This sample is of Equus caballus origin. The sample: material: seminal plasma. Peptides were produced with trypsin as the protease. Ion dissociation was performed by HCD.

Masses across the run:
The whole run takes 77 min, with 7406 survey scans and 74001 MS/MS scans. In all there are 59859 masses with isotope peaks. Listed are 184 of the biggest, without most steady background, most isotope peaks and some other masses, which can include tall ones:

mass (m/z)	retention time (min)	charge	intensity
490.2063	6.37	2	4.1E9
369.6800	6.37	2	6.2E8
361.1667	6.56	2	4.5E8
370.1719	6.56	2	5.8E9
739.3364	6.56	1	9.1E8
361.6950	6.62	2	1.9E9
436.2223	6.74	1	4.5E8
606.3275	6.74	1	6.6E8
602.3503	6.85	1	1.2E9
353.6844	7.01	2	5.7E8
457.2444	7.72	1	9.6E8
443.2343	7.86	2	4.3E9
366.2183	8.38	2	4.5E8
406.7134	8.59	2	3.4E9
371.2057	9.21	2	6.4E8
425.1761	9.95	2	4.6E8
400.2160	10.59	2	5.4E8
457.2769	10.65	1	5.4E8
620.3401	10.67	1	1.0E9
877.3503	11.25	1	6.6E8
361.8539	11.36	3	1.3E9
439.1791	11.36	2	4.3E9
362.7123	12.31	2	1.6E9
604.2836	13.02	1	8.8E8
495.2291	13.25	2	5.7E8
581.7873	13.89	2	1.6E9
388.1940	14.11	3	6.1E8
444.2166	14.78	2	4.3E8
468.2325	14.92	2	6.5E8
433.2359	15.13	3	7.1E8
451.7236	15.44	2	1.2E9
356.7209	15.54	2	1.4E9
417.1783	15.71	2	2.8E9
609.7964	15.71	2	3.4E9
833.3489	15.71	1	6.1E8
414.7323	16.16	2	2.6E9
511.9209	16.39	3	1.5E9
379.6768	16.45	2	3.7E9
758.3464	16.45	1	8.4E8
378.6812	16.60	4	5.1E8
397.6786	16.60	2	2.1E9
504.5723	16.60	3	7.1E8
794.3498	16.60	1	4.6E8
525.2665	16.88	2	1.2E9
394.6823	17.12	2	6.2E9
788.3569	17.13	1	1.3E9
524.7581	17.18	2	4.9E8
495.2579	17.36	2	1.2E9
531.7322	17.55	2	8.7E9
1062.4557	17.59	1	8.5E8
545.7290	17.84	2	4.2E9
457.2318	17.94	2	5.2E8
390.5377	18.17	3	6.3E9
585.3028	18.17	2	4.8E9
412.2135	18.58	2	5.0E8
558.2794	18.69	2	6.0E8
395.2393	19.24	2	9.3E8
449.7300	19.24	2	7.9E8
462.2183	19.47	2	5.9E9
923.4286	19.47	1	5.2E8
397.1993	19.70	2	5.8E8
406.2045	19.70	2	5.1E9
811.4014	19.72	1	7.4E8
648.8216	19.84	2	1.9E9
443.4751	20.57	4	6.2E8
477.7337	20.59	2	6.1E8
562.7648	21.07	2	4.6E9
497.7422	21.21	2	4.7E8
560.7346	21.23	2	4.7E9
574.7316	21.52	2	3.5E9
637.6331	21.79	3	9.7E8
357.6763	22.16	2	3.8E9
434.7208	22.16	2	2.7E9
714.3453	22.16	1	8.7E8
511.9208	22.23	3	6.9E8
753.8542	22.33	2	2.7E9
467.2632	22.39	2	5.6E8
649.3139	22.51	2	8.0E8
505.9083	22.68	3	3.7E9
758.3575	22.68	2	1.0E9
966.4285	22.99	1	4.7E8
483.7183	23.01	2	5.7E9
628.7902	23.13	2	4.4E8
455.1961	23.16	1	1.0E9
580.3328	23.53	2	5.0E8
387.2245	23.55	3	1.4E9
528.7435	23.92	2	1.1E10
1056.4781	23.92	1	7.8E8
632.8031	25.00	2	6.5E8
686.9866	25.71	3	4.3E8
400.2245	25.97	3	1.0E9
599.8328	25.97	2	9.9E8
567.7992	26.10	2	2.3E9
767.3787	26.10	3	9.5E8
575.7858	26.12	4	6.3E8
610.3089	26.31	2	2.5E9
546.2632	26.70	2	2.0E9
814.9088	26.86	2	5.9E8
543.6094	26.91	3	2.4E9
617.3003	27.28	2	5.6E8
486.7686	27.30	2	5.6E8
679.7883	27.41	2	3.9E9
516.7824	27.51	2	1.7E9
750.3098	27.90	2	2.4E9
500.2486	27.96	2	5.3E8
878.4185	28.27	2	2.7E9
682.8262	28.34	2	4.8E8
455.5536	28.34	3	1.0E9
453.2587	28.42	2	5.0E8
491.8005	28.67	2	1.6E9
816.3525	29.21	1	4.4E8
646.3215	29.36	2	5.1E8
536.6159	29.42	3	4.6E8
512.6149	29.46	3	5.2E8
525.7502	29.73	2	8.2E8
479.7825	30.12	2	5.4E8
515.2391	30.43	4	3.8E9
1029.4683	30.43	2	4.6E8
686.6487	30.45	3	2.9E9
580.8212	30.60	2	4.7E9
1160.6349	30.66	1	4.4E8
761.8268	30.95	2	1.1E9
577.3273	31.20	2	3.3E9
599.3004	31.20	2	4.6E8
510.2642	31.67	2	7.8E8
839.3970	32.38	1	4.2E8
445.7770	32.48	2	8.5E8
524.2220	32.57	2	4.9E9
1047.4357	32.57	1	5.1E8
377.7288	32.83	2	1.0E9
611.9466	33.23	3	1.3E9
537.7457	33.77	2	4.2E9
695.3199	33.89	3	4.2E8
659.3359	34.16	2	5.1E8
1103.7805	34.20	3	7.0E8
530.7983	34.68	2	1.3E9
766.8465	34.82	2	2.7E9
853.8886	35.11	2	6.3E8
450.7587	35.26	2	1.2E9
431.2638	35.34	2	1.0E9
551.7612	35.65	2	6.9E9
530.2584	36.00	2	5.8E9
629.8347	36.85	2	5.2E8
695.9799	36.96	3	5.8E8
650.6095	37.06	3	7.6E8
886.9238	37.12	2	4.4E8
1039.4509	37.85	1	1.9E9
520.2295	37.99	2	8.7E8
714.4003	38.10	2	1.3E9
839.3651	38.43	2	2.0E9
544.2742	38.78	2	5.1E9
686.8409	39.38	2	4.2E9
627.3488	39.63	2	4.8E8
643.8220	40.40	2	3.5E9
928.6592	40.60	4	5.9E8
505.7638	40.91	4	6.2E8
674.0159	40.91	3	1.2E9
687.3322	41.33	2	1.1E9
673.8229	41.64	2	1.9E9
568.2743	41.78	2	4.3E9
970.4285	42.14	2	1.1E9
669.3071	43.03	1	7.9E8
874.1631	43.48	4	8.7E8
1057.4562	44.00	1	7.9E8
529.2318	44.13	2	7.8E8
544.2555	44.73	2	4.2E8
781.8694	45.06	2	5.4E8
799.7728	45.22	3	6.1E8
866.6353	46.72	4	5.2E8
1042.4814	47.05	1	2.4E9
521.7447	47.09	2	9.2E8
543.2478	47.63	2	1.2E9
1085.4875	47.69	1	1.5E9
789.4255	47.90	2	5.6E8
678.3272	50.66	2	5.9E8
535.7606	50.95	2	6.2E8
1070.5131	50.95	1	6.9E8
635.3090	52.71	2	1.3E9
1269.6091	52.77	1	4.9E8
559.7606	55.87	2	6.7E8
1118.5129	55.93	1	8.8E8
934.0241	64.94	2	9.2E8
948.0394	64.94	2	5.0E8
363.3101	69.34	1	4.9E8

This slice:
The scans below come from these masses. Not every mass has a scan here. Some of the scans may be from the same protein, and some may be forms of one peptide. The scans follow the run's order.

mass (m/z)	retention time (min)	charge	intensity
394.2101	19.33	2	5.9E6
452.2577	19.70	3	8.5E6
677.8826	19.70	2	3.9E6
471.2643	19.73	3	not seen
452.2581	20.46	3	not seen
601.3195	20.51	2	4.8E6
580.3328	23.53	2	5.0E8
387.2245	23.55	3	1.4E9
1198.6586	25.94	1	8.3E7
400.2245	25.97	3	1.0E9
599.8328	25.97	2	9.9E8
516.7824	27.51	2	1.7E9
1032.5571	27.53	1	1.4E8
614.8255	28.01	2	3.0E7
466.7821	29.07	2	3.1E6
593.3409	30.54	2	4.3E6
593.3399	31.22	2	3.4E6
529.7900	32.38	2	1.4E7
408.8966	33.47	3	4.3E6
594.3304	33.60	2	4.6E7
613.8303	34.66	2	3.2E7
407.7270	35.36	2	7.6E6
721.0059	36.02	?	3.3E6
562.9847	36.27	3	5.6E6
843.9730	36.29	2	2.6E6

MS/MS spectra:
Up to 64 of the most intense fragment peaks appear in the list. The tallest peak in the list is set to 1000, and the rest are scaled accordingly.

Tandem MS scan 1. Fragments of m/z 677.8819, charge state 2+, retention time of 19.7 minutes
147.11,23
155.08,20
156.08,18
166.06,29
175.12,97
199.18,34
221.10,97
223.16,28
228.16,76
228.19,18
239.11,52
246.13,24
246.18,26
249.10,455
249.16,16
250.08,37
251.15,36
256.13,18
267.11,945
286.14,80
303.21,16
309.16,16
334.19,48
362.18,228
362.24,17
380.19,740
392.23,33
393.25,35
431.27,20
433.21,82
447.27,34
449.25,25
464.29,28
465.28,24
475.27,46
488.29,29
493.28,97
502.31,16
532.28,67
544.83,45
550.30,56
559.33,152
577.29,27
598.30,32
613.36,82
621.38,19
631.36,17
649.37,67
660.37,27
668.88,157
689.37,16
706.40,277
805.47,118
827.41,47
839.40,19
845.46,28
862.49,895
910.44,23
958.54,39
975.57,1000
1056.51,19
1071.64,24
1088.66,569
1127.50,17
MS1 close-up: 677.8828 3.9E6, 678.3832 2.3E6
Peak annotations:
mz,ion
975.57,y9
267.11,b2
862.49,y8
380.19,b3
1088.66,y10
249.10,b2-18
706.40,y6
362.18,b3-18
668.88,precursor-18^2+
559.33,y5
805.47,y7
493.28,b4
175.12,y1
613.36,y11^2+
649.37,b6
532.28,b5-18
550.30,b5
239.11,a2
475.27,b4-18
544.83,y10^2+
958.54,y9-17
251.15,internal-HI
488.29,y9^2+
223.16,internal-HI-28
845.46,y8-17
1071.64,y10-17
465.28,a4
431.27,y3
631.36,b6-18
689.37,y6-17
303.21,y2
502.31,y4
Rank 1: EHIIGVFGAQKR
ID confidence: firm
Other candidates: none
Source protein: Jacalin-type lectin domain-containing protein (A0A3Q2GVZ5)

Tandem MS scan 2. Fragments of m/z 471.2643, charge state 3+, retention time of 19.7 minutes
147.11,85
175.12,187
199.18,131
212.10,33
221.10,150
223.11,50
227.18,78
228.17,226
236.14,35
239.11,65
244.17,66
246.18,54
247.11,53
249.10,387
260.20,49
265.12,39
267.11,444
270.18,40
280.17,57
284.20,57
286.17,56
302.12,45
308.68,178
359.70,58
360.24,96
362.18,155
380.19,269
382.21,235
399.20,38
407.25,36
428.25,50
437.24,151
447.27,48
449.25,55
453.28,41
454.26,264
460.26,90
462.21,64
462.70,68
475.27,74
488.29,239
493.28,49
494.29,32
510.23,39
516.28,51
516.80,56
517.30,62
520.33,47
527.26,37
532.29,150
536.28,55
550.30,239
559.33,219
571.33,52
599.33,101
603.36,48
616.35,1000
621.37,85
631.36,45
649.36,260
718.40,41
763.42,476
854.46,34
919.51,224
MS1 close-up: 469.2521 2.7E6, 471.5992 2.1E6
Against scan 1, the neutral mass is about 57.02 Da heavier. Shared peaks include that scan's b2, b3, b4, b5, b6 and y1. Shifted by that mass: that scan's y2 to 360.24, y3 to 488.29, y4 to 559.33, y5 to 616.35, y6 to 763.42.
Peak annotations:
mz,ion
616.35,y5
763.42,y6
267.11,b2
249.10,b2-18
380.19,b3
649.36,b6
550.30,b5
488.29,y3
382.21,y6^2+
919.51,y8
559.33,y4
175.12,y1
308.68,y5^2+
362.18,b3-18
532.29,b5-18
199.18,internal-II-28
599.33,y5-17
360.24,y2
460.26,y8^2+
621.37,a6
227.18,internal-II
475.27,b4-18
239.11,a2
517.30,y9^2+ isotope
284.20,internal-IIG
280.17,y4^2+
516.80,y9^2+
428.25,y11^3+
493.28,b4
631.36,b6-18
270.18,internal-IGV
236.14,y3-17^2+
Rank 1: EHIIGVFGAQK[+57.0215]R
ID confidence: good
Other candidates: none
Source protein: Jacalin-type lectin domain-containing protein (A0A3Q2GVZ5)

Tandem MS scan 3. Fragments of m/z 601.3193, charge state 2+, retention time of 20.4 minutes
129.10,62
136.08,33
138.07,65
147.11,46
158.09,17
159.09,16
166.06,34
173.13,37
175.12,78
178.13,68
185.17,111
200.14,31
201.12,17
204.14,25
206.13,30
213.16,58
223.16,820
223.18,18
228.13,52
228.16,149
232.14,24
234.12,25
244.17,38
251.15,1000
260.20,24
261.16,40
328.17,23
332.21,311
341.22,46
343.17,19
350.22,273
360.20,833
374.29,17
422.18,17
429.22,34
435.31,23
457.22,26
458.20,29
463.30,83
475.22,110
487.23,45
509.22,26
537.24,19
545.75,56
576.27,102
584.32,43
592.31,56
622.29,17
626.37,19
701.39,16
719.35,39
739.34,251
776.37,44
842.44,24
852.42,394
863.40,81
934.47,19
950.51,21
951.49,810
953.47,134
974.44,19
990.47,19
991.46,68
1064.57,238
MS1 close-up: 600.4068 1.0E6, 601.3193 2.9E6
Peak annotations:
mz,ion
251.15,b2
360.20,y3
223.16,a2
951.49,y8
852.42,y7
332.21,b3-18
350.22,b3
739.34,y6
1064.57,y9
953.47,b8-17
185.17,internal-LV-28
475.22,y4
576.27,y5
463.30,b4
175.12,y1
213.16,internal-LV
592.31,precursor-18^2+
136.08,immonium Y
458.20,y4-17
457.22,y4-18
232.14,y2
842.44,b7
435.31,a4
934.47,y8-17
626.37,b5
343.17,y3-17
158.09,y1-17
Rank 1: HLVIYTN[+0.9840]QGR
ID confidence: firm
Other candidates: none
Source protein: Jacalin-type lectin domain-containing protein (A0A3Q2GVZ5)

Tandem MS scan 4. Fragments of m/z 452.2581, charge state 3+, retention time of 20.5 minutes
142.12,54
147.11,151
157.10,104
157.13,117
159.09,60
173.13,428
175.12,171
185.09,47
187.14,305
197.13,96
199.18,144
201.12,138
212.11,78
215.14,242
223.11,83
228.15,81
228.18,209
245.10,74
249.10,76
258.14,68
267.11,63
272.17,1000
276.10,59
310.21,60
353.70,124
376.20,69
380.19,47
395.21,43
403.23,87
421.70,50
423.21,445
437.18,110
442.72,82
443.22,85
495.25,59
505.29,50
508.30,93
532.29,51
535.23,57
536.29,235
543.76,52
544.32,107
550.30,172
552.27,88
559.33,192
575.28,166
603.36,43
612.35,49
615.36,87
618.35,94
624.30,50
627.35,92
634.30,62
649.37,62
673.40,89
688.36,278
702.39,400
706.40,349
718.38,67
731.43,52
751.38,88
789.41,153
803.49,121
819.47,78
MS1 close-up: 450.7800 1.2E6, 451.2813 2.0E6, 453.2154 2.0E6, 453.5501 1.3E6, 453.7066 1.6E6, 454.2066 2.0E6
Same neutral mass as scan 1, at another charge. Shared peaks include that scan's b2, b3, b5, b6, y1, y5 and y6.
Peak annotations:
mz,ion
706.40,y6
559.33,y5
550.30,b5
175.12,y1
353.70,y6^2+
403.23,y7^2+
249.10,b2-18
267.11,b2
649.37,b6
532.29,b5-18
380.19,b3
Rank 1: EHIIGVFGAQKR
ID confidence: firm
Other candidates: none
Source protein: Jacalin-type lectin domain-containing protein (A0A3Q2GVZ5)

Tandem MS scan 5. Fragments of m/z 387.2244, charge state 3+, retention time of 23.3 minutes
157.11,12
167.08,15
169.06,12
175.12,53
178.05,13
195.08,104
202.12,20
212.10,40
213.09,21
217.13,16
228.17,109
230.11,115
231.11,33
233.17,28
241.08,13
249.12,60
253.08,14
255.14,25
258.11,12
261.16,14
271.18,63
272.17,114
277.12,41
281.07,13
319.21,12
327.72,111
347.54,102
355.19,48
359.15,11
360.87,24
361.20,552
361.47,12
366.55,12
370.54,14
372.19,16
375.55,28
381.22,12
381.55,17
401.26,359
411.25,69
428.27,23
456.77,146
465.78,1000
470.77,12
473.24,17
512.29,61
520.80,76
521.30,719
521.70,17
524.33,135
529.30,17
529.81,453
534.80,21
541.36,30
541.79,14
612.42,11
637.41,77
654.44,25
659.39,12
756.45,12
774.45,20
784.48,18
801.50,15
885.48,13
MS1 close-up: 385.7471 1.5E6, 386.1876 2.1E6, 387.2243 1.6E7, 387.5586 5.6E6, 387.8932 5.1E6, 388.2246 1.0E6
Peak annotations:
mz,ion
465.78,y7^2+
521.30,y8-17^2+
529.81,y8^2+
401.26,y6^2+
456.77,y7-18^2+
524.33,y4-17
230.11,b2
272.17,y2
327.72,y5^2+
637.41,y5-17
520.80,y8-18^2+
411.25,y3-17
271.18,y4^2+
249.12,internal-EF-28
175.12,y1
277.12,internal-EF
212.10,b2-18
541.36,y4
233.17,internal-FL-28
255.14,y2-17
654.44,y5
428.27,y3
213.09,b2-17
202.12,a2
784.48,y6-17
381.55,precursor-17^3+
801.50,y6
261.16,internal-FL
157.11,y1-18
319.21,y5-17^2+
381.22,precursor-18^3+
258.11,internal-QE
359.15,b3
Rank 1: TQEFLLRPR
ID confidence: firm
Other candidates: none
Source protein: Jacalin-type lectin domain-containing protein (A0A3Q2GVZ5)

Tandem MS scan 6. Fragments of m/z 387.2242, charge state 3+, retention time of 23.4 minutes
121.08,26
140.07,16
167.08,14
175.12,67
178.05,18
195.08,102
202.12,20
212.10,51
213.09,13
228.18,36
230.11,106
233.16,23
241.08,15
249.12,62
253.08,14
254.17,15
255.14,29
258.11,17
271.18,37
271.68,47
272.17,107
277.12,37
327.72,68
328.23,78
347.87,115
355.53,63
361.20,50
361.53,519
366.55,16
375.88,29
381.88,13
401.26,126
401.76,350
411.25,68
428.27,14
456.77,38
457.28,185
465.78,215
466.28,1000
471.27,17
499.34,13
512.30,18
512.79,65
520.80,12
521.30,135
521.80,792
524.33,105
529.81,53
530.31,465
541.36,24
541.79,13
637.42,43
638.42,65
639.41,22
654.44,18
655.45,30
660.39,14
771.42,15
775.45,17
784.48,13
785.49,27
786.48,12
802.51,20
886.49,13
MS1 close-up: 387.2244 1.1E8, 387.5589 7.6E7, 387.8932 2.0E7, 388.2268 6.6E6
Same precursor as scan 5 and at about the same time. The peaks in common include that scan's y3, y4, y4^2+, y5, y5^2+, y6^2+, y7^2+ and y8^2+.
Peak annotations:
mz,ion
465.78,y7^2+
521.30,y8-17^2+
401.26,y6^2+
272.17,y2
230.11,b2
524.33,y4-17
411.25,y3-17
327.72,y5^2+
175.12,y1
529.81,y8^2+
212.10,b2-18
637.42,y5-17
456.77,y7-18^2+
271.18,y4^2+
255.14,y2-17
541.36,y4
202.12,a2
654.44,y5
428.27,y3
213.09,b2-17
784.48,y6-17
520.80,y8-18^2+
Rank 1: TQEFLLRPR
ID confidence: firm
Other candidates: none
Source protein: Jacalin-type lectin domain-containing protein (A0A3Q2GVZ5)

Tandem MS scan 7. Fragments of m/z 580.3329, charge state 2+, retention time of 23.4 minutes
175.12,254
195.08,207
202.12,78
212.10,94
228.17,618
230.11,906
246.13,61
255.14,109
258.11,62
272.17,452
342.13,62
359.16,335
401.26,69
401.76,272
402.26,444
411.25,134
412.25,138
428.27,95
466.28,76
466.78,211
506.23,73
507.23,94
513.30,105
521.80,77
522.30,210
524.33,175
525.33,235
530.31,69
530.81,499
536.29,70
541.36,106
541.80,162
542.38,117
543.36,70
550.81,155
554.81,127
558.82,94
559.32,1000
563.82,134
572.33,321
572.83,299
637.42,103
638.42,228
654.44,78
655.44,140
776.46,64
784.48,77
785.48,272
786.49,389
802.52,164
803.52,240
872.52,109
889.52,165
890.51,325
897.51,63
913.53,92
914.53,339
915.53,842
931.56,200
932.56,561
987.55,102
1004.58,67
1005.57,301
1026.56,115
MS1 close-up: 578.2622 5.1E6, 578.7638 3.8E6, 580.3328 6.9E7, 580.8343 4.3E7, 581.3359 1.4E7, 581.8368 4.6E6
The same neutral mass as scan 5, at another charge and at about the same time. Recurring here: that scan's b2, b3, y1, y2, y3, y4, y5 and y6^2+.
Peak annotations:
mz,ion
230.11,b2
272.17,y2
359.16,b3
175.12,y1
524.33,y4-17
411.25,y3-17
255.14,y2-17
541.36,y4
637.42,y5-17
428.27,y3
212.10,b2-18
913.53,y7-17
654.44,y5
202.12,a2
784.48,y6-17
506.23,b4
401.26,y6^2+
342.13,b3-17
Rank 1: TQEFLLRPR
ID confidence: firm
Other candidates: none
Source protein: Jacalin-type lectin domain-containing protein (A0A3Q2GVZ5)

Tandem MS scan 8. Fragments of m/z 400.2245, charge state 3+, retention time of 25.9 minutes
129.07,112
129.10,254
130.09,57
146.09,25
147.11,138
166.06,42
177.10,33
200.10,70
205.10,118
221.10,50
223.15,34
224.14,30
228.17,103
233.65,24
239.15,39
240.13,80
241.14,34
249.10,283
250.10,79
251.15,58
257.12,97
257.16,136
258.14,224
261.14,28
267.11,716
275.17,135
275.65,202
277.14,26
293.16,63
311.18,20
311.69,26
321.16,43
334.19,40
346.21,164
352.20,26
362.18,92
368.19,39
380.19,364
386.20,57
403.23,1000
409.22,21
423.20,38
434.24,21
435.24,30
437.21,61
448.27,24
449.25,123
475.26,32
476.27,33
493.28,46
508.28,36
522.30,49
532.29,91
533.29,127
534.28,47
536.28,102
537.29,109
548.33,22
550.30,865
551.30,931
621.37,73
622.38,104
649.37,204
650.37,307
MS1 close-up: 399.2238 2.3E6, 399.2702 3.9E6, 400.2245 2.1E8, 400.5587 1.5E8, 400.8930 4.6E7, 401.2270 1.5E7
Relative to scan 1, this peptide measures about 156.10 Da lighter. The peaks in common include that scan's b2, b3, b4, b5 and b6. Moved by the same mass: scan 1's y2 to 147.11 (y1 here), y3 to 275.17 (y2 here), y4 to 346.21 (y3 here), y5 to 403.23 (y4 here).
Peak annotations:
mz,ion
403.23,y4
550.30,b5
267.11,b2
380.19,b3
249.10,b2-18
129.10,y1-18
258.14,y2-17
649.37,b6
275.65,b5^2+
346.21,y3
147.11,y1
257.16,y2-18
275.17,y2
205.10,internal-FG
129.07,internal-GA
257.12,internal-GAQ
362.18,b3-18
532.29,b5-18
621.37,a6
200.10,internal-AQ
251.15,internal-HI
130.09,y1-17
386.20,y4-17
522.30,a5
493.28,b4
223.15,internal-HI-28
177.10,internal-FG-28
475.26,b4-18
352.20,a3
Rank 1: EHIIGVFGAQK
ID confidence: firm
Other candidates: none
Source protein: Jacalin-type lectin domain-containing protein (A0A3Q2GVZ5)

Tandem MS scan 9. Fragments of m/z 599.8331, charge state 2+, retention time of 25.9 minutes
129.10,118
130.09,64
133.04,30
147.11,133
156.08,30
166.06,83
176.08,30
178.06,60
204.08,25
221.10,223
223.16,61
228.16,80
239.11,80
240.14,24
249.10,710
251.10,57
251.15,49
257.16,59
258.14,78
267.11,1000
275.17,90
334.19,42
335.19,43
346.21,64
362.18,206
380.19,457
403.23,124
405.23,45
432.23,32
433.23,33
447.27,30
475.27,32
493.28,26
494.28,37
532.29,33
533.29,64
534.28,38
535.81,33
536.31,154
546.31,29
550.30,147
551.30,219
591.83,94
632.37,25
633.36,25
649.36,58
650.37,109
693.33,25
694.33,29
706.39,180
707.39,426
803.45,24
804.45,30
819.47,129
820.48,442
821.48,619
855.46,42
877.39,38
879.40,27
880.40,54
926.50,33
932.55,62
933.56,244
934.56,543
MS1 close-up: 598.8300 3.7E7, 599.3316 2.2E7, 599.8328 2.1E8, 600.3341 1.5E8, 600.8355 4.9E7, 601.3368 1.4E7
Same neutral mass as scan 8, in a different charge state and at about the same time. Shared peaks include scan 8's b3, b4, b5, b6, y1, y2, y3 and y4.
Peak annotations:
mz,ion
267.11,b2
249.10,b2-18
380.19,b3
362.18,b3-18
706.39,y7
550.30,b5
147.11,y1
819.47,y8
403.23,y4
129.10,y1-18
275.17,y2
239.11,a2
258.14,y2-17
130.09,y1-17
346.21,y3
223.16,internal-HI-28
257.16,y2-18
649.36,b6
251.15,internal-HI
532.29,b5-18
475.27,b4-18
493.28,b4
Rank 1: EHIIGVFGAQK
ID confidence: firm
Other candidates: none
Source protein: Jacalin-type lectin domain-containing protein (A0A3Q2GVZ5)

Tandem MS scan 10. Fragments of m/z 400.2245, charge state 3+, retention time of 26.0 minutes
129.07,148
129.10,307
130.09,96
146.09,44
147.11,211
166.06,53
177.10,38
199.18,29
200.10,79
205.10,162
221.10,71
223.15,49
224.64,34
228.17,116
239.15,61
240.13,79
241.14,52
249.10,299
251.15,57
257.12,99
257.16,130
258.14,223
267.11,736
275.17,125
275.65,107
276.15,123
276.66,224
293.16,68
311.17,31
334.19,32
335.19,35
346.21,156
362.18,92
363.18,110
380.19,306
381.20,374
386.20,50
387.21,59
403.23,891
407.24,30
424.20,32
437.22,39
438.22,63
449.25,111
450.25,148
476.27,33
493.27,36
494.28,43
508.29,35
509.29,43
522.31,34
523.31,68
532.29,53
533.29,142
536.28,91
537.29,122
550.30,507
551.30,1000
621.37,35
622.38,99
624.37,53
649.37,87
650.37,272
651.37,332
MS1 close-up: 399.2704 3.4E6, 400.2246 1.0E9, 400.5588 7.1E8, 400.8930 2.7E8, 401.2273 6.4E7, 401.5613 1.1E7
Same precursor as scan 8 and at about the same time. Recurring here: scan 8's b4, b5, b5^2+, b6, y1, y2, y3 and y4.
Peak annotations:
mz,ion
403.23,y4
267.11,b2
550.30,b5
129.10,y1-18
380.19,b3
249.10,b2-18
258.14,y2-17
147.11,y1
205.10,internal-FG
346.21,y3
129.07,internal-GA
257.16,y2-18
275.17,y2
275.65,b5^2+
257.12,internal-GAQ
130.09,y1-17
362.18,b3-18
649.37,b6
200.10,internal-AQ
251.15,internal-HI
532.29,b5-18
386.20,y4-17
223.15,internal-HI-28
177.10,internal-FG-28
493.27,b4
621.37,a6
522.31,a5
Rank 1: EHIIGVFGAQK
ID confidence: firm
Other candidates: none
Source protein: Jacalin-type lectin domain-containing protein (A0A3Q2GVZ5)

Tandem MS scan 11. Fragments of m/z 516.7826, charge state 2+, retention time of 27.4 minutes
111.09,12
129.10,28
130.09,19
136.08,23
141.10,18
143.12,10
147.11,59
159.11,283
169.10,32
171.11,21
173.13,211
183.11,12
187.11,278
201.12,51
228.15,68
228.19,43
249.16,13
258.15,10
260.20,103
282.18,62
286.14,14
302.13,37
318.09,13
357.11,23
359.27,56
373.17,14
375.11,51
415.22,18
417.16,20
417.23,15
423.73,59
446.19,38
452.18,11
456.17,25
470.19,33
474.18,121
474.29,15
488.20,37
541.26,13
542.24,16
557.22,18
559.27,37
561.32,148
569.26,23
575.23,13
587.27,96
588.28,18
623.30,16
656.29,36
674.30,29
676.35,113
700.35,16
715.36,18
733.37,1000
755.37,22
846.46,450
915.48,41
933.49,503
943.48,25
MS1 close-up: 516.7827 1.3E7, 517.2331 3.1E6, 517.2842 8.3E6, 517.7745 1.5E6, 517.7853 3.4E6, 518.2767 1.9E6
Peak annotations:
mz,ion
733.37,y7
933.49,y9
846.46,y8
159.11,a2
187.11,b2
173.13,internal-SI-28
561.32,y5
676.35,y6
260.20,y2
282.18,b3-18
423.73,y8^2+
147.11,y1
359.27,y3
201.12,internal-SI
375.11,internal-GDSD
915.48,y9-18
559.27,b6
302.13,internal-SDV
656.29,b7-18
169.10,b2-18
674.30,b7
129.10,y1-18
171.11,internal-IG
417.16,internal-DSDV
130.09,y1-17
715.36,y7-18
415.22,y8-17^2+
474.29,y4
373.17,internal-SIGD
286.14,internal-IGD
318.09,internal-DSD
541.26,b6-18
183.11,internal-SI-18
143.12,internal-IG-28
258.15,internal-SIG
Rank 1: VSIGDSDVIK
ID confidence: firm
Other candidates: none
Source protein: Jacalin-type lectin domain-containing protein (A0A3Q2GVZ5)

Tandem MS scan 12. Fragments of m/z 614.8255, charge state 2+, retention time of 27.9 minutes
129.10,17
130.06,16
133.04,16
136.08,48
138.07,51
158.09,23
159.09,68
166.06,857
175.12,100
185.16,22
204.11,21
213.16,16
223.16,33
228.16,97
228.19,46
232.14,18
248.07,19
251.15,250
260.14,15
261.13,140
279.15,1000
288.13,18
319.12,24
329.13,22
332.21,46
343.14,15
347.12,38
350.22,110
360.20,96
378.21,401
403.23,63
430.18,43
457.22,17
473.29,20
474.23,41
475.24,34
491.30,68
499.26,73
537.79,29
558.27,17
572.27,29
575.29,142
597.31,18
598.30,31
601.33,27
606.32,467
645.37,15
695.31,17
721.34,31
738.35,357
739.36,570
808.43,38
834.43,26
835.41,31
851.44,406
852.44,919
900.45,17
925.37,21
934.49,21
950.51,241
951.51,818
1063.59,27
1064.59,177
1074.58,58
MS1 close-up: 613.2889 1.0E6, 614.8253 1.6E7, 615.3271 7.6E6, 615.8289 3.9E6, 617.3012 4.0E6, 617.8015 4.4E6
Against scan 3, this peptide measures about 27.01 Da heavier. The peaks in common include that scan's y1, y2 and y3.
Peak annotations:
mz,ion
279.15,b2
166.06,b1
851.44,y7
378.21,b3
738.35,y6
251.15,a2
950.51,y8
575.29,y5
261.13,b2-18
350.22,a3
175.12,y1
360.20,y3
499.26,b8^2+
491.30,b4
138.07,a1
136.08,immonium Y
1063.59,y9
158.09,y1-17
185.16,internal-LV-28
473.29,b4-18
232.14,y2
558.27,y5-17
457.22,y4-17
213.16,internal-LV
Rank 1: [+27.9949]-HLVIYTNQGR
ID confidence: good
Other candidates: none
Source protein: Jacalin-type lectin domain-containing protein (A0A3Q2GVZ5)

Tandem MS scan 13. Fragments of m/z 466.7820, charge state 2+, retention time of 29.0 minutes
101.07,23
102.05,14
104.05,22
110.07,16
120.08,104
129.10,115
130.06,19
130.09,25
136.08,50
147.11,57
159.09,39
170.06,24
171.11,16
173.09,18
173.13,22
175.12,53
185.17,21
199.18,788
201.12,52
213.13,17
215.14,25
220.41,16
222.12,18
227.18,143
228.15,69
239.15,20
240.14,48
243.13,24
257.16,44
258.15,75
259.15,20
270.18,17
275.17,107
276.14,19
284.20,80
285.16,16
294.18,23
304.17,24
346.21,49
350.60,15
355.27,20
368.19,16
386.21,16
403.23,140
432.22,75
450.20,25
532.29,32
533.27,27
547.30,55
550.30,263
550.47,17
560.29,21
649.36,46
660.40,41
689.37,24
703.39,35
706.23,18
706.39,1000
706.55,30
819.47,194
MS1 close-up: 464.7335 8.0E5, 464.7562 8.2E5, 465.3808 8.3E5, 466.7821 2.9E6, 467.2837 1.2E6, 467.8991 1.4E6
Compared with scan 9, the neutral mass is about 266.10 Da lighter. Shared peaks include that scan's y1, y2, y3, y4, y7 and y8. Moved by the same mass: scan 9's b4 to 227.18 (b2 here), b5 to 284.20 (b3 here).
Peak annotations:
mz,ion
706.39,y7
199.18,a2
550.30,y5
819.47,y8
227.18,b2
403.23,y4
129.10,y1-18
275.17,y2
120.08,immonium F
284.20,b3
258.15,y2-17
147.11,y1
346.21,y3
649.36,y6
257.16,y2-18
533.27,y5-17
130.09,y1-17
101.07,immonium Q
276.14,internal-FGA
270.18,internal-IGV
386.21,y4-17
171.11,internal-IG
Rank 1: IIGVFGAQK
ID confidence: firm
Other candidates: none
Source protein: Jacalin-type lectin domain-containing protein (A0A3Q2GVZ5)

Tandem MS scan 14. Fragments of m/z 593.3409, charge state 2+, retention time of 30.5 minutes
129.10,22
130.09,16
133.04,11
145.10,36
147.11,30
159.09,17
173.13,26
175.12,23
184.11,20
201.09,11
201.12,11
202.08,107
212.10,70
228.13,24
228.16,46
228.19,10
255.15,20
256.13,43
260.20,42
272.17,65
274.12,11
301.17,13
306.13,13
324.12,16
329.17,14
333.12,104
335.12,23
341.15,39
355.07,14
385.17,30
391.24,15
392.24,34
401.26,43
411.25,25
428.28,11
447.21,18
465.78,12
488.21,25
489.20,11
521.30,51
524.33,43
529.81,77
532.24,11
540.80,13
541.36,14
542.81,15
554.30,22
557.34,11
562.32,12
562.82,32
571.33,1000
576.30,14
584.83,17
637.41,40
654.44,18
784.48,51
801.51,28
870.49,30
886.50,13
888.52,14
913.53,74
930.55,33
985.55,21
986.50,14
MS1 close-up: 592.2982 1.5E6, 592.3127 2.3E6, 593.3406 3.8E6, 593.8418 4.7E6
Relative to scan 5, the neutral mass is about 26.02 Da heavier. Shared peaks include scan 5's y2, y3, y4, y5, y6, y6^2+, y7^2+ and y8^2+. Shifted by that mass: that scan's b2 to 256.13, b3 to 385.17.
Peak annotations:
mz,ion
529.81,y8^2+
913.53,y7-17
272.17,y2
784.48,y6-17
521.30,y8-17^2+
401.26,y6^2+
256.13,b2
524.33,y4-17
637.41,y5-17
930.55,y7
385.17,b3
801.51,y6
411.25,y3-17
228.13,a2
175.12,y1
255.15,y2-17
654.44,y5
584.83,precursor-17^2+
541.36,y4
465.78,y7^2+
428.28,y3
532.24,b4
Rank 1: [+26.0157]-TQEFLLRPR
ID confidence: good
Other candidates: none
Source protein: Jacalin-type lectin domain-containing protein (A0A3Q2GVZ5)

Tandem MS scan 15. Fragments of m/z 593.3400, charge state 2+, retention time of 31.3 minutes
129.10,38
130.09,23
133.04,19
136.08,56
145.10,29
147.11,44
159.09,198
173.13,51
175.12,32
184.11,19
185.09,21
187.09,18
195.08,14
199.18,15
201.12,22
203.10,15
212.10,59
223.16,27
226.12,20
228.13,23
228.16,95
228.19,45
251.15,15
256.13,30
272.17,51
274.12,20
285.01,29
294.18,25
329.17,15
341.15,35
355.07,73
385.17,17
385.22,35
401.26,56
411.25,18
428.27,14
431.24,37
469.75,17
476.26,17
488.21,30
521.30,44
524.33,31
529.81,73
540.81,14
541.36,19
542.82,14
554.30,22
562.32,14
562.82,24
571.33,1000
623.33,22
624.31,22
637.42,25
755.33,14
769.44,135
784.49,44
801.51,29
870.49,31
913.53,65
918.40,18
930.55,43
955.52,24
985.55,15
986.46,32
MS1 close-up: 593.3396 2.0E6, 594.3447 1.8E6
The same precursor as scan 14. The peaks in common include scan 14's y1, y2, y3, y4, y6, y6^2+, y7 and y8^2+.
Peak annotations:
mz,ion
529.81,y8^2+
913.53,y7-17
401.26,y6^2+
272.17,y2
784.49,y6-17
521.30,y8-17^2+
930.55,y7
175.12,y1
524.33,y4-17
256.13,b2
801.51,y6
637.42,y5-17
228.13,a2
541.36,y4
411.25,y3-17
385.17,b3
428.27,y3
Rank 1: [+26.0157]-TQEFLLRPR
ID confidence: good
Other candidates: none
Source protein: Jacalin-type lectin domain-containing protein (A0A3Q2GVZ5)

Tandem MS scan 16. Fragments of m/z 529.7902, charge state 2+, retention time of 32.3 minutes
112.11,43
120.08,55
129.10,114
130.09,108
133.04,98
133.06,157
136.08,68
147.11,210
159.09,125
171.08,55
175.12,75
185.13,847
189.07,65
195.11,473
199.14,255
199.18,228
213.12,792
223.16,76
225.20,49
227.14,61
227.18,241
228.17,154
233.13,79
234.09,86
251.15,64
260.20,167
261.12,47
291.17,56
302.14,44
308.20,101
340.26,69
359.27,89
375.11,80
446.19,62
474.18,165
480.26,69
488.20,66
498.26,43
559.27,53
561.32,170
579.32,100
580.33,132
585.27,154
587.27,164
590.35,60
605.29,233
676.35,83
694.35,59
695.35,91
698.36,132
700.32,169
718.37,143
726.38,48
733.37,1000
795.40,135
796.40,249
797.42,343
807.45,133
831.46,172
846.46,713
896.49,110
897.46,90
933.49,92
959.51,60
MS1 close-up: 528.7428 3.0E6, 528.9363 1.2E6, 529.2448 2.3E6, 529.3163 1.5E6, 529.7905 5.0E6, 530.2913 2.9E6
Compared with scan 11, this peptide measures about 26.02 Da heavier. Recurring here: that scan's y1, y2, y3, y5, y6, y7, y8 and y9. Moved by the same mass: scan 11's b2 to 213.12, b7 to 700.32.
Peak annotations:
mz,ion
733.37,y7
185.13,a2
213.12,b2
846.46,y8
195.11,b2-18
147.11,y1
561.32,y5
700.32,b7
260.20,y2
129.10,y1-18
130.09,y1-17
308.20,b3-18
933.49,y9
359.27,y3
676.35,y6
375.11,internal-GDSD
302.14,internal-SDV
498.26,b5
Rank 1: [+26.0157]-VSIGDSDVIK
ID confidence: fair
Other candidates: none
Source protein: Jacalin-type lectin domain-containing protein (A0A3Q2GVZ5), if the peptide is right

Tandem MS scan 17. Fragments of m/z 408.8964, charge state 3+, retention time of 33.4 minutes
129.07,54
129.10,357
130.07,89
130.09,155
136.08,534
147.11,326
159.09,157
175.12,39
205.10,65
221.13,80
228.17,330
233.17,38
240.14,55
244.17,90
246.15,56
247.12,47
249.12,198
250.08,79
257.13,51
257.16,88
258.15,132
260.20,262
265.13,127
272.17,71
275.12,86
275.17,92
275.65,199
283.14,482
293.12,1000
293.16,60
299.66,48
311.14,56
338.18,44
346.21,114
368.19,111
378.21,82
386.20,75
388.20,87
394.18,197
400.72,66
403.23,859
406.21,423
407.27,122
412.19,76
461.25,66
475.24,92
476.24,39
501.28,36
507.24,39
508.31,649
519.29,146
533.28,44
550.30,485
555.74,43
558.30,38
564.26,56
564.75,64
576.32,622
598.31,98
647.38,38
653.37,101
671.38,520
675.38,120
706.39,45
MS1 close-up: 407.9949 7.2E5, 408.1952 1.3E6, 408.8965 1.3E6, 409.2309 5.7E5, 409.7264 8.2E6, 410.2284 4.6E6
Against scan 8, this peptide measures about 26.02 Da heavier. Recurring here: that scan's y1, y2, y3 and y4. Moved by the same mass: that scan's b2 to 293.12, b3 to 406.21, b4 to 519.29, b5 to 576.32, b6 to 675.38.
Peak annotations:
mz,ion
293.12,b2
403.23,y4
576.32,b5
550.30,y5
406.21,b3
129.10,y1-18
147.11,y1
275.65,y5^2+
130.09,y1-17
519.29,b4
258.15,y2-17
265.13,a2
675.38,b6
346.21,y3
275.17,y2
257.16,y2-18
388.20,b3-18
275.12,b2-18
378.21,a3
386.20,y4-17
205.10,internal-FG
129.07,internal-GA
257.13,internal-GAQ
706.39,y7
533.28,y5-17
558.30,b5-18
647.38,a6
501.28,b4-18
Rank 1: [+26.0157]-EHIIGVFGAQK
ID confidence: fair
Other candidates: none
Source protein: Jacalin-type lectin domain-containing protein (A0A3Q2GVZ5), if the peptide is right

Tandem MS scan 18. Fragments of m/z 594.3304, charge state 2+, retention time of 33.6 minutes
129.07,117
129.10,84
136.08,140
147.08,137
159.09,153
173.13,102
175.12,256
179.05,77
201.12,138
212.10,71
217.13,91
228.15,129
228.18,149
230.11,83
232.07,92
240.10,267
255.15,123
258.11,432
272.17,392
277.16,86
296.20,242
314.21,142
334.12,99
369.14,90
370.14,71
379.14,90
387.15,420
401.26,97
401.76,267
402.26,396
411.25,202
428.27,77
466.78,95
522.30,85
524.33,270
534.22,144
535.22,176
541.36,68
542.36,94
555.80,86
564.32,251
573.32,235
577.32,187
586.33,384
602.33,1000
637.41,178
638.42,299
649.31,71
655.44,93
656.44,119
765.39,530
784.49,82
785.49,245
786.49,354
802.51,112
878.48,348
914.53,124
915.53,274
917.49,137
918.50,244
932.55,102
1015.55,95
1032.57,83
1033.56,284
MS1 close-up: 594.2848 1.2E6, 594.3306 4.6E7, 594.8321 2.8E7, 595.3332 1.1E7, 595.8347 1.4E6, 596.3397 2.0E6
Relative to scan 5, the neutral mass is about 27.99 Da heavier. The peaks in common include scan 5's y1, y2, y3, y4 and y6^2+. Shifted by that mass: that scan's b2 to 258.11, b3 to 387.15.
Peak annotations:
mz,ion
258.11,b2
387.15,b3
272.17,y2
524.33,y4-17
240.10,b2-18
175.12,y1
411.25,y3-17
637.41,y5-17
534.22,b4
255.15,y2-17
401.26,y6^2+
369.14,b3-18
230.11,a2
784.49,y6-17
428.27,y3
541.36,y4
Rank 1: [+27.9949]-TQEFLLRPR
ID confidence: good
Other candidates: none
Source protein: Jacalin-type lectin domain-containing protein (A0A3Q2GVZ5)

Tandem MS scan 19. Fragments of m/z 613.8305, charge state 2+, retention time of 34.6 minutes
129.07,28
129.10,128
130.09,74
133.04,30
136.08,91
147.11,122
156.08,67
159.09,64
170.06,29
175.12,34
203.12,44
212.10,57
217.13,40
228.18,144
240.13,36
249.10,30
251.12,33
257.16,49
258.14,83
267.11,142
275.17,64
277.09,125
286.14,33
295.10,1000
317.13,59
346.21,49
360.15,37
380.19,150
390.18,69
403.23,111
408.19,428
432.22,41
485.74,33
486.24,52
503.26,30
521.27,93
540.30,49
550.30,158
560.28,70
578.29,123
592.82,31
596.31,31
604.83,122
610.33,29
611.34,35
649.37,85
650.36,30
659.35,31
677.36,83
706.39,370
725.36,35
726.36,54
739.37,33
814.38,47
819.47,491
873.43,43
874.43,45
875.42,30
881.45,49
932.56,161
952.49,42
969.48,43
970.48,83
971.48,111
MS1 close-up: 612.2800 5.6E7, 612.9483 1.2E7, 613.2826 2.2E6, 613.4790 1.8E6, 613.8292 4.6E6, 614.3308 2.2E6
Relative to scan 8, the neutral mass is about 27.99 Da heavier. Shared peaks include that scan's y1, y2, y3 and y4. Shifted by that mass: that scan's b2 to 295.10, b3 to 408.19, b4 to 521.27, b5 to 578.29, b6 to 677.36.
Peak annotations:
mz,ion
295.10,b2
819.47,y8
408.19,b3
706.39,y7
932.56,y9
550.30,y5
380.19,a3
267.11,a2
129.10,y1-18
277.09,b2-18
578.29,b5
604.83,precursor-18^2+
147.11,y1
403.23,y4
521.27,b4
649.37,y6
677.36,b6
258.14,y2-17
130.09,y1-17
560.28,b5-18
390.18,b3-18
275.17,y2
257.16,y2-18
881.45,b8
346.21,y3
952.49,b9
432.22,b8-18^2+
659.35,b6-18
503.26,b4-18
129.07,internal-GA
Rank 1: [+27.9949]-EHIIGVFGAQK
ID confidence: good
Other candidates: none
Source protein: Jacalin-type lectin domain-containing protein (A0A3Q2GVZ5)

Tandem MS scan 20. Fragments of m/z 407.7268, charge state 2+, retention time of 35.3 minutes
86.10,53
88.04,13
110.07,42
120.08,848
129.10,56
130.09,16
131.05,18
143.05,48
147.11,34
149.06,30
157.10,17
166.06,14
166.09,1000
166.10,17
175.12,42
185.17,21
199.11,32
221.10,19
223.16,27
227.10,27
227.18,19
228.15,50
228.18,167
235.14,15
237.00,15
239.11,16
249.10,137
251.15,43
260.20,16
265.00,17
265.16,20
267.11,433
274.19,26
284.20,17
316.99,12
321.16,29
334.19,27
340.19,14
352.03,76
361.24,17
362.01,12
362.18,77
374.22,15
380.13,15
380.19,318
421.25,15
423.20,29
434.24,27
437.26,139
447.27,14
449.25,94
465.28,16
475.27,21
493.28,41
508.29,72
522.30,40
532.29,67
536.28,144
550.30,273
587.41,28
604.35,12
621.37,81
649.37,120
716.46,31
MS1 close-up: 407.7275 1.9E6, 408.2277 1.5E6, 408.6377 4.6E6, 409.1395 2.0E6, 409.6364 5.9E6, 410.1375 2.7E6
Relative to scan 9, the neutral mass is about 384.21 Da lighter. Recurring here: that scan's b2, b3, b4, b5 and b6.
Peak annotations:
mz,ion
166.09,y1
120.08,immonium F
267.11,b2
380.19,b3
550.30,b5
249.10,b2-18
649.37,b6
621.37,a6
362.18,b3-18
532.29,b5-18
129.10,internal-GV-28
86.10,immonium L/I
251.15,internal-HI
110.07,immonium H
493.28,b4
522.30,a5
223.16,internal-HI-28
475.27,b4-18
265.16,y2
227.18,internal-II
157.10,internal-GV
284.20,internal-IIG
465.28,a4
239.11,a2
421.25,internal-HIIG
Rank 1: EHIIGVF
ID confidence: good
Other candidates: none
Source protein: Jacalin-type lectin domain-containing protein (A0A3Q2GVZ5)

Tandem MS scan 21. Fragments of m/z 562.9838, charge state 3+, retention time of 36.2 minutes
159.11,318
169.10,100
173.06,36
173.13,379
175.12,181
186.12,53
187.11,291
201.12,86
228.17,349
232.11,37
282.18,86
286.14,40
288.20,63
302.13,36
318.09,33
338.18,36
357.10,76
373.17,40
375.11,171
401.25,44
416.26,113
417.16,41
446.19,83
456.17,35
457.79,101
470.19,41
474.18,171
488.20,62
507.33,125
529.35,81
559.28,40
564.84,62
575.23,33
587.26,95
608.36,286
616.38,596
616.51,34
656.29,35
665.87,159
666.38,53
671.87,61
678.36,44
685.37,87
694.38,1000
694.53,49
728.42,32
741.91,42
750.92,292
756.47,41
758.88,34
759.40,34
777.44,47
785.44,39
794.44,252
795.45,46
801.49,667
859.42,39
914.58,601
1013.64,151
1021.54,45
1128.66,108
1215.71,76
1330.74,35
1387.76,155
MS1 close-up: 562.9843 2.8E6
Compared with scan 11, the neutral mass is about 654.38 Da heavier. The peaks in common include that scan's b2 and b6. Moved by the same mass: scan 11's y1 to 801.49 (y6 here), y2 to 914.58 (y7 here), y3 to 1013.64 (y8 here), y4 to 1128.66 (y9 here), y5 to 1215.71 (y10 here).
Peak annotations:
mz,ion
694.38,y12^2+
801.49,y6
914.58,y7
616.38,y5
173.13,internal-SI-28
159.11,a2
750.92,y13^2+
187.11,b2
608.36,y10^2+
794.44,y14^2+
175.12,y1
375.11,internal-GDSD
665.87,y11^2+
1387.76,y12
1013.64,y8
507.33,y8^2+
416.26,y3
1128.66,y9
457.79,y7^2+
169.10,b2-18
685.37,y12-18^2+
282.18,b3-18
201.12,internal-SI
529.35,y4
1215.71,y10
288.20,y2
564.84,y9^2+
401.25,y6^2+
741.91,y13-18^2+
417.16,internal-DSDV
286.14,internal-IGD
559.28,b6
373.17,internal-SIGD
785.44,y14-18^2+
173.06,internal-GD
302.13,internal-SDV
1330.74,y11
656.29,b7-18
318.09,internal-DSD
Rank 1: VSIGDSDVIK[+57.0215]SIQLR
ID confidence: good
Other candidates: none
Source protein: Jacalin-type lectin domain-containing protein (A0A3Q2GVZ5)

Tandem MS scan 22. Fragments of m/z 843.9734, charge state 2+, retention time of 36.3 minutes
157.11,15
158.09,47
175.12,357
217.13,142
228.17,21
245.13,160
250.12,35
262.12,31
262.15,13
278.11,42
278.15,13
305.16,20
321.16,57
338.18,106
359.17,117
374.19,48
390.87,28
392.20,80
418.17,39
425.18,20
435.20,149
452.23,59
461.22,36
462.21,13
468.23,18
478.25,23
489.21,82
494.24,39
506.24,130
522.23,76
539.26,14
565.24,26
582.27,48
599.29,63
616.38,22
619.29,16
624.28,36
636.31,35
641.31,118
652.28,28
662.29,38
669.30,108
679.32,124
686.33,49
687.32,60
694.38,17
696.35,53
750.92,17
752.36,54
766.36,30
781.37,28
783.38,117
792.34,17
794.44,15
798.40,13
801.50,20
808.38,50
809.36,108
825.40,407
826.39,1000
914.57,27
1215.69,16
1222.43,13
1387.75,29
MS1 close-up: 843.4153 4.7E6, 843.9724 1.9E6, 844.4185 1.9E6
Peak annotations:
mz,ion
175.12,y1
158.09,y1-17
1387.75,y12
914.57,y7
616.38,y5
801.50,y6
750.92,y13^2+
694.38,y12^2+
1215.69,y10
157.11,y1-18
794.44,y14^2+
Rank 1: VSIGDSDVIK[+57.0215]SIQLR
ID confidence: tentative
Other candidates: none
Source protein: Jacalin-type lectin domain-containing protein (A0A3Q2GVZ5), if the peptide is right

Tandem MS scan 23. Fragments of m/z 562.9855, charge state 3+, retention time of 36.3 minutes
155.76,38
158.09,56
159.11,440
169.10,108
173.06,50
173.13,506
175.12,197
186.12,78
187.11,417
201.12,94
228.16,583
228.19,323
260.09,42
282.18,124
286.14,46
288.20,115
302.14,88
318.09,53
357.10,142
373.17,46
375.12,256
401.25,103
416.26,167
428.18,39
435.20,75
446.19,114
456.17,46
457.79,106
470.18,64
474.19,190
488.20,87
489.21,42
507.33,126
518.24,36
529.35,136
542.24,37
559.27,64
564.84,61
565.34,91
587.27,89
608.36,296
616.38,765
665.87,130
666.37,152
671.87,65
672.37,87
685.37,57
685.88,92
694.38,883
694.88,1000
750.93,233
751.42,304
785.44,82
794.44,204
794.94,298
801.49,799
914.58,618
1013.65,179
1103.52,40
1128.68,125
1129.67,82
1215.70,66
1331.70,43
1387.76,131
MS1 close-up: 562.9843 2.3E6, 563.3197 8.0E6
The same precursor as scan 21 and at about the same time. Shared peaks include scan 21's y9^2+, y10, y10^2+, y11^2+, y12, y12^2+, y13^2+ and y14^2+.
Peak annotations:
mz,ion
694.88,y12^2+ isotope
694.38,y12^2+
801.49,y6
616.38,y5
914.58,y7
173.13,internal-SI-28
159.11,a2
187.11,b2
751.42,y13^2+ isotope
794.94,y14^2+ isotope
608.36,y10^2+
375.12,internal-GDSD
750.93,y13^2+
794.44,y14^2+
175.12,y1
1013.65,y8
416.26,y3
666.37,y11^2+ isotope
529.35,y4
1387.76,y12
665.87,y11^2+
507.33,y8^2+
1128.68,y9
282.18,b3-18
288.20,y2
169.10,b2-18
457.79,y7^2+
401.25,y6^2+
201.12,internal-SI
302.14,internal-SDV
785.44,y14-18^2+
1215.70,y10
559.27,b6
564.84,y9^2+
685.37,y12-18^2+
158.09,y1-17
318.09,internal-DSD
173.06,internal-GD
286.14,internal-IGD
373.17,internal-SIGD
260.09,internal-GDS
Rank 1: VSIGDSDVIK[+57.0215]SIQLR
ID confidence: good
Other candidates: none
Source protein: Jacalin-type lectin domain-containing protein (A0A3Q2GVZ5)

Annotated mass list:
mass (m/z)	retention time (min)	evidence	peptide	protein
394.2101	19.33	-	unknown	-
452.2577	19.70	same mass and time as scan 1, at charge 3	EHIIGVFGAQKR	Jacalin-type lectin domain-containing protein (A0A3Q2GVZ5)
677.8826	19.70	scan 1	EHIIGVFGAQKR	Jacalin-type lectin domain-containing protein (A0A3Q2GVZ5)
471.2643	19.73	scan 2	EHIIGVFGAQK[+57.0215]R	Jacalin-type lectin domain-containing protein (A0A3Q2GVZ5)
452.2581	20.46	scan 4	EHIIGVFGAQKR	Jacalin-type lectin domain-containing protein (A0A3Q2GVZ5)
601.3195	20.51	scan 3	HLVIYTN[+0.9840]QGR	Jacalin-type lectin domain-containing protein (A0A3Q2GVZ5)
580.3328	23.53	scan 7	TQEFLLRPR	Jacalin-type lectin domain-containing protein (A0A3Q2GVZ5)
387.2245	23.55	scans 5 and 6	TQEFLLRPR	Jacalin-type lectin domain-containing protein (A0A3Q2GVZ5)
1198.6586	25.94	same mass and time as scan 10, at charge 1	EHIIGVFGAQK	Jacalin-type lectin domain-containing protein (A0A3Q2GVZ5)
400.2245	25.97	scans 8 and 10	EHIIGVFGAQK	Jacalin-type lectin domain-containing protein (A0A3Q2GVZ5)
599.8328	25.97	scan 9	EHIIGVFGAQK	Jacalin-type lectin domain-containing protein (A0A3Q2GVZ5)
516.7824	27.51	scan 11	VSIGDSDVIK	Jacalin-type lectin domain-containing protein (A0A3Q2GVZ5)
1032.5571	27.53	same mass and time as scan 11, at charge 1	VSIGDSDVIK	Jacalin-type lectin domain-containing protein (A0A3Q2GVZ5)
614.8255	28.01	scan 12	[+27.9949]-HLVIYTNQGR	Jacalin-type lectin domain-containing protein (A0A3Q2GVZ5)
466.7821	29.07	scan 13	IIGVFGAQK	Jacalin-type lectin domain-containing protein (A0A3Q2GVZ5)
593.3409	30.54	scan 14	[+26.0157]-TQEFLLRPR	Jacalin-type lectin domain-containing protein (A0A3Q2GVZ5)
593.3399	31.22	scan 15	[+26.0157]-TQEFLLRPR	Jacalin-type lectin domain-containing protein (A0A3Q2GVZ5)
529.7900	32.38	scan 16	[+26.0157]-VSIGDSDVIK (uncertain)	Jacalin-type lectin domain-containing protein (A0A3Q2GVZ5), if the peptide is right
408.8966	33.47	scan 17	[+26.0157]-EHIIGVFGAQK (uncertain)	Jacalin-type lectin domain-containing protein (A0A3Q2GVZ5), if the peptide is right
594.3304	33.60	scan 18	[+27.9949]-TQEFLLRPR	Jacalin-type lectin domain-containing protein (A0A3Q2GVZ5)
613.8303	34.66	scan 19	[+27.9949]-EHIIGVFGAQK	Jacalin-type lectin domain-containing protein (A0A3Q2GVZ5)
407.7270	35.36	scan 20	EHIIGVF	Jacalin-type lectin domain-containing protein (A0A3Q2GVZ5)
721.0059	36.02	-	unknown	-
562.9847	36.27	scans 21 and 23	VSIGDSDVIK[+57.0215]SIQLR	Jacalin-type lectin domain-containing protein (A0A3Q2GVZ5)
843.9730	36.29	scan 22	VSIGDSDVIK[+57.0215]SIQLR (only a guess)	Jacalin-type lectin domain-containing protein (A0A3Q2GVZ5), if the peptide is right

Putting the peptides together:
- Scans 1, 2, 3, 4, 5, 6, 7, 8, 9, 10, 11, 12, 13, 14, 15, 18, 19, 20, 21 and 23: 8 peptides of Jacalin-type lectin domain-containing protein (A0A3Q2GVZ5). These scans cover residues 43-57, 73-93 and 97-106 of its 189 residues. Scans 16, 17 and 22 may belong here too.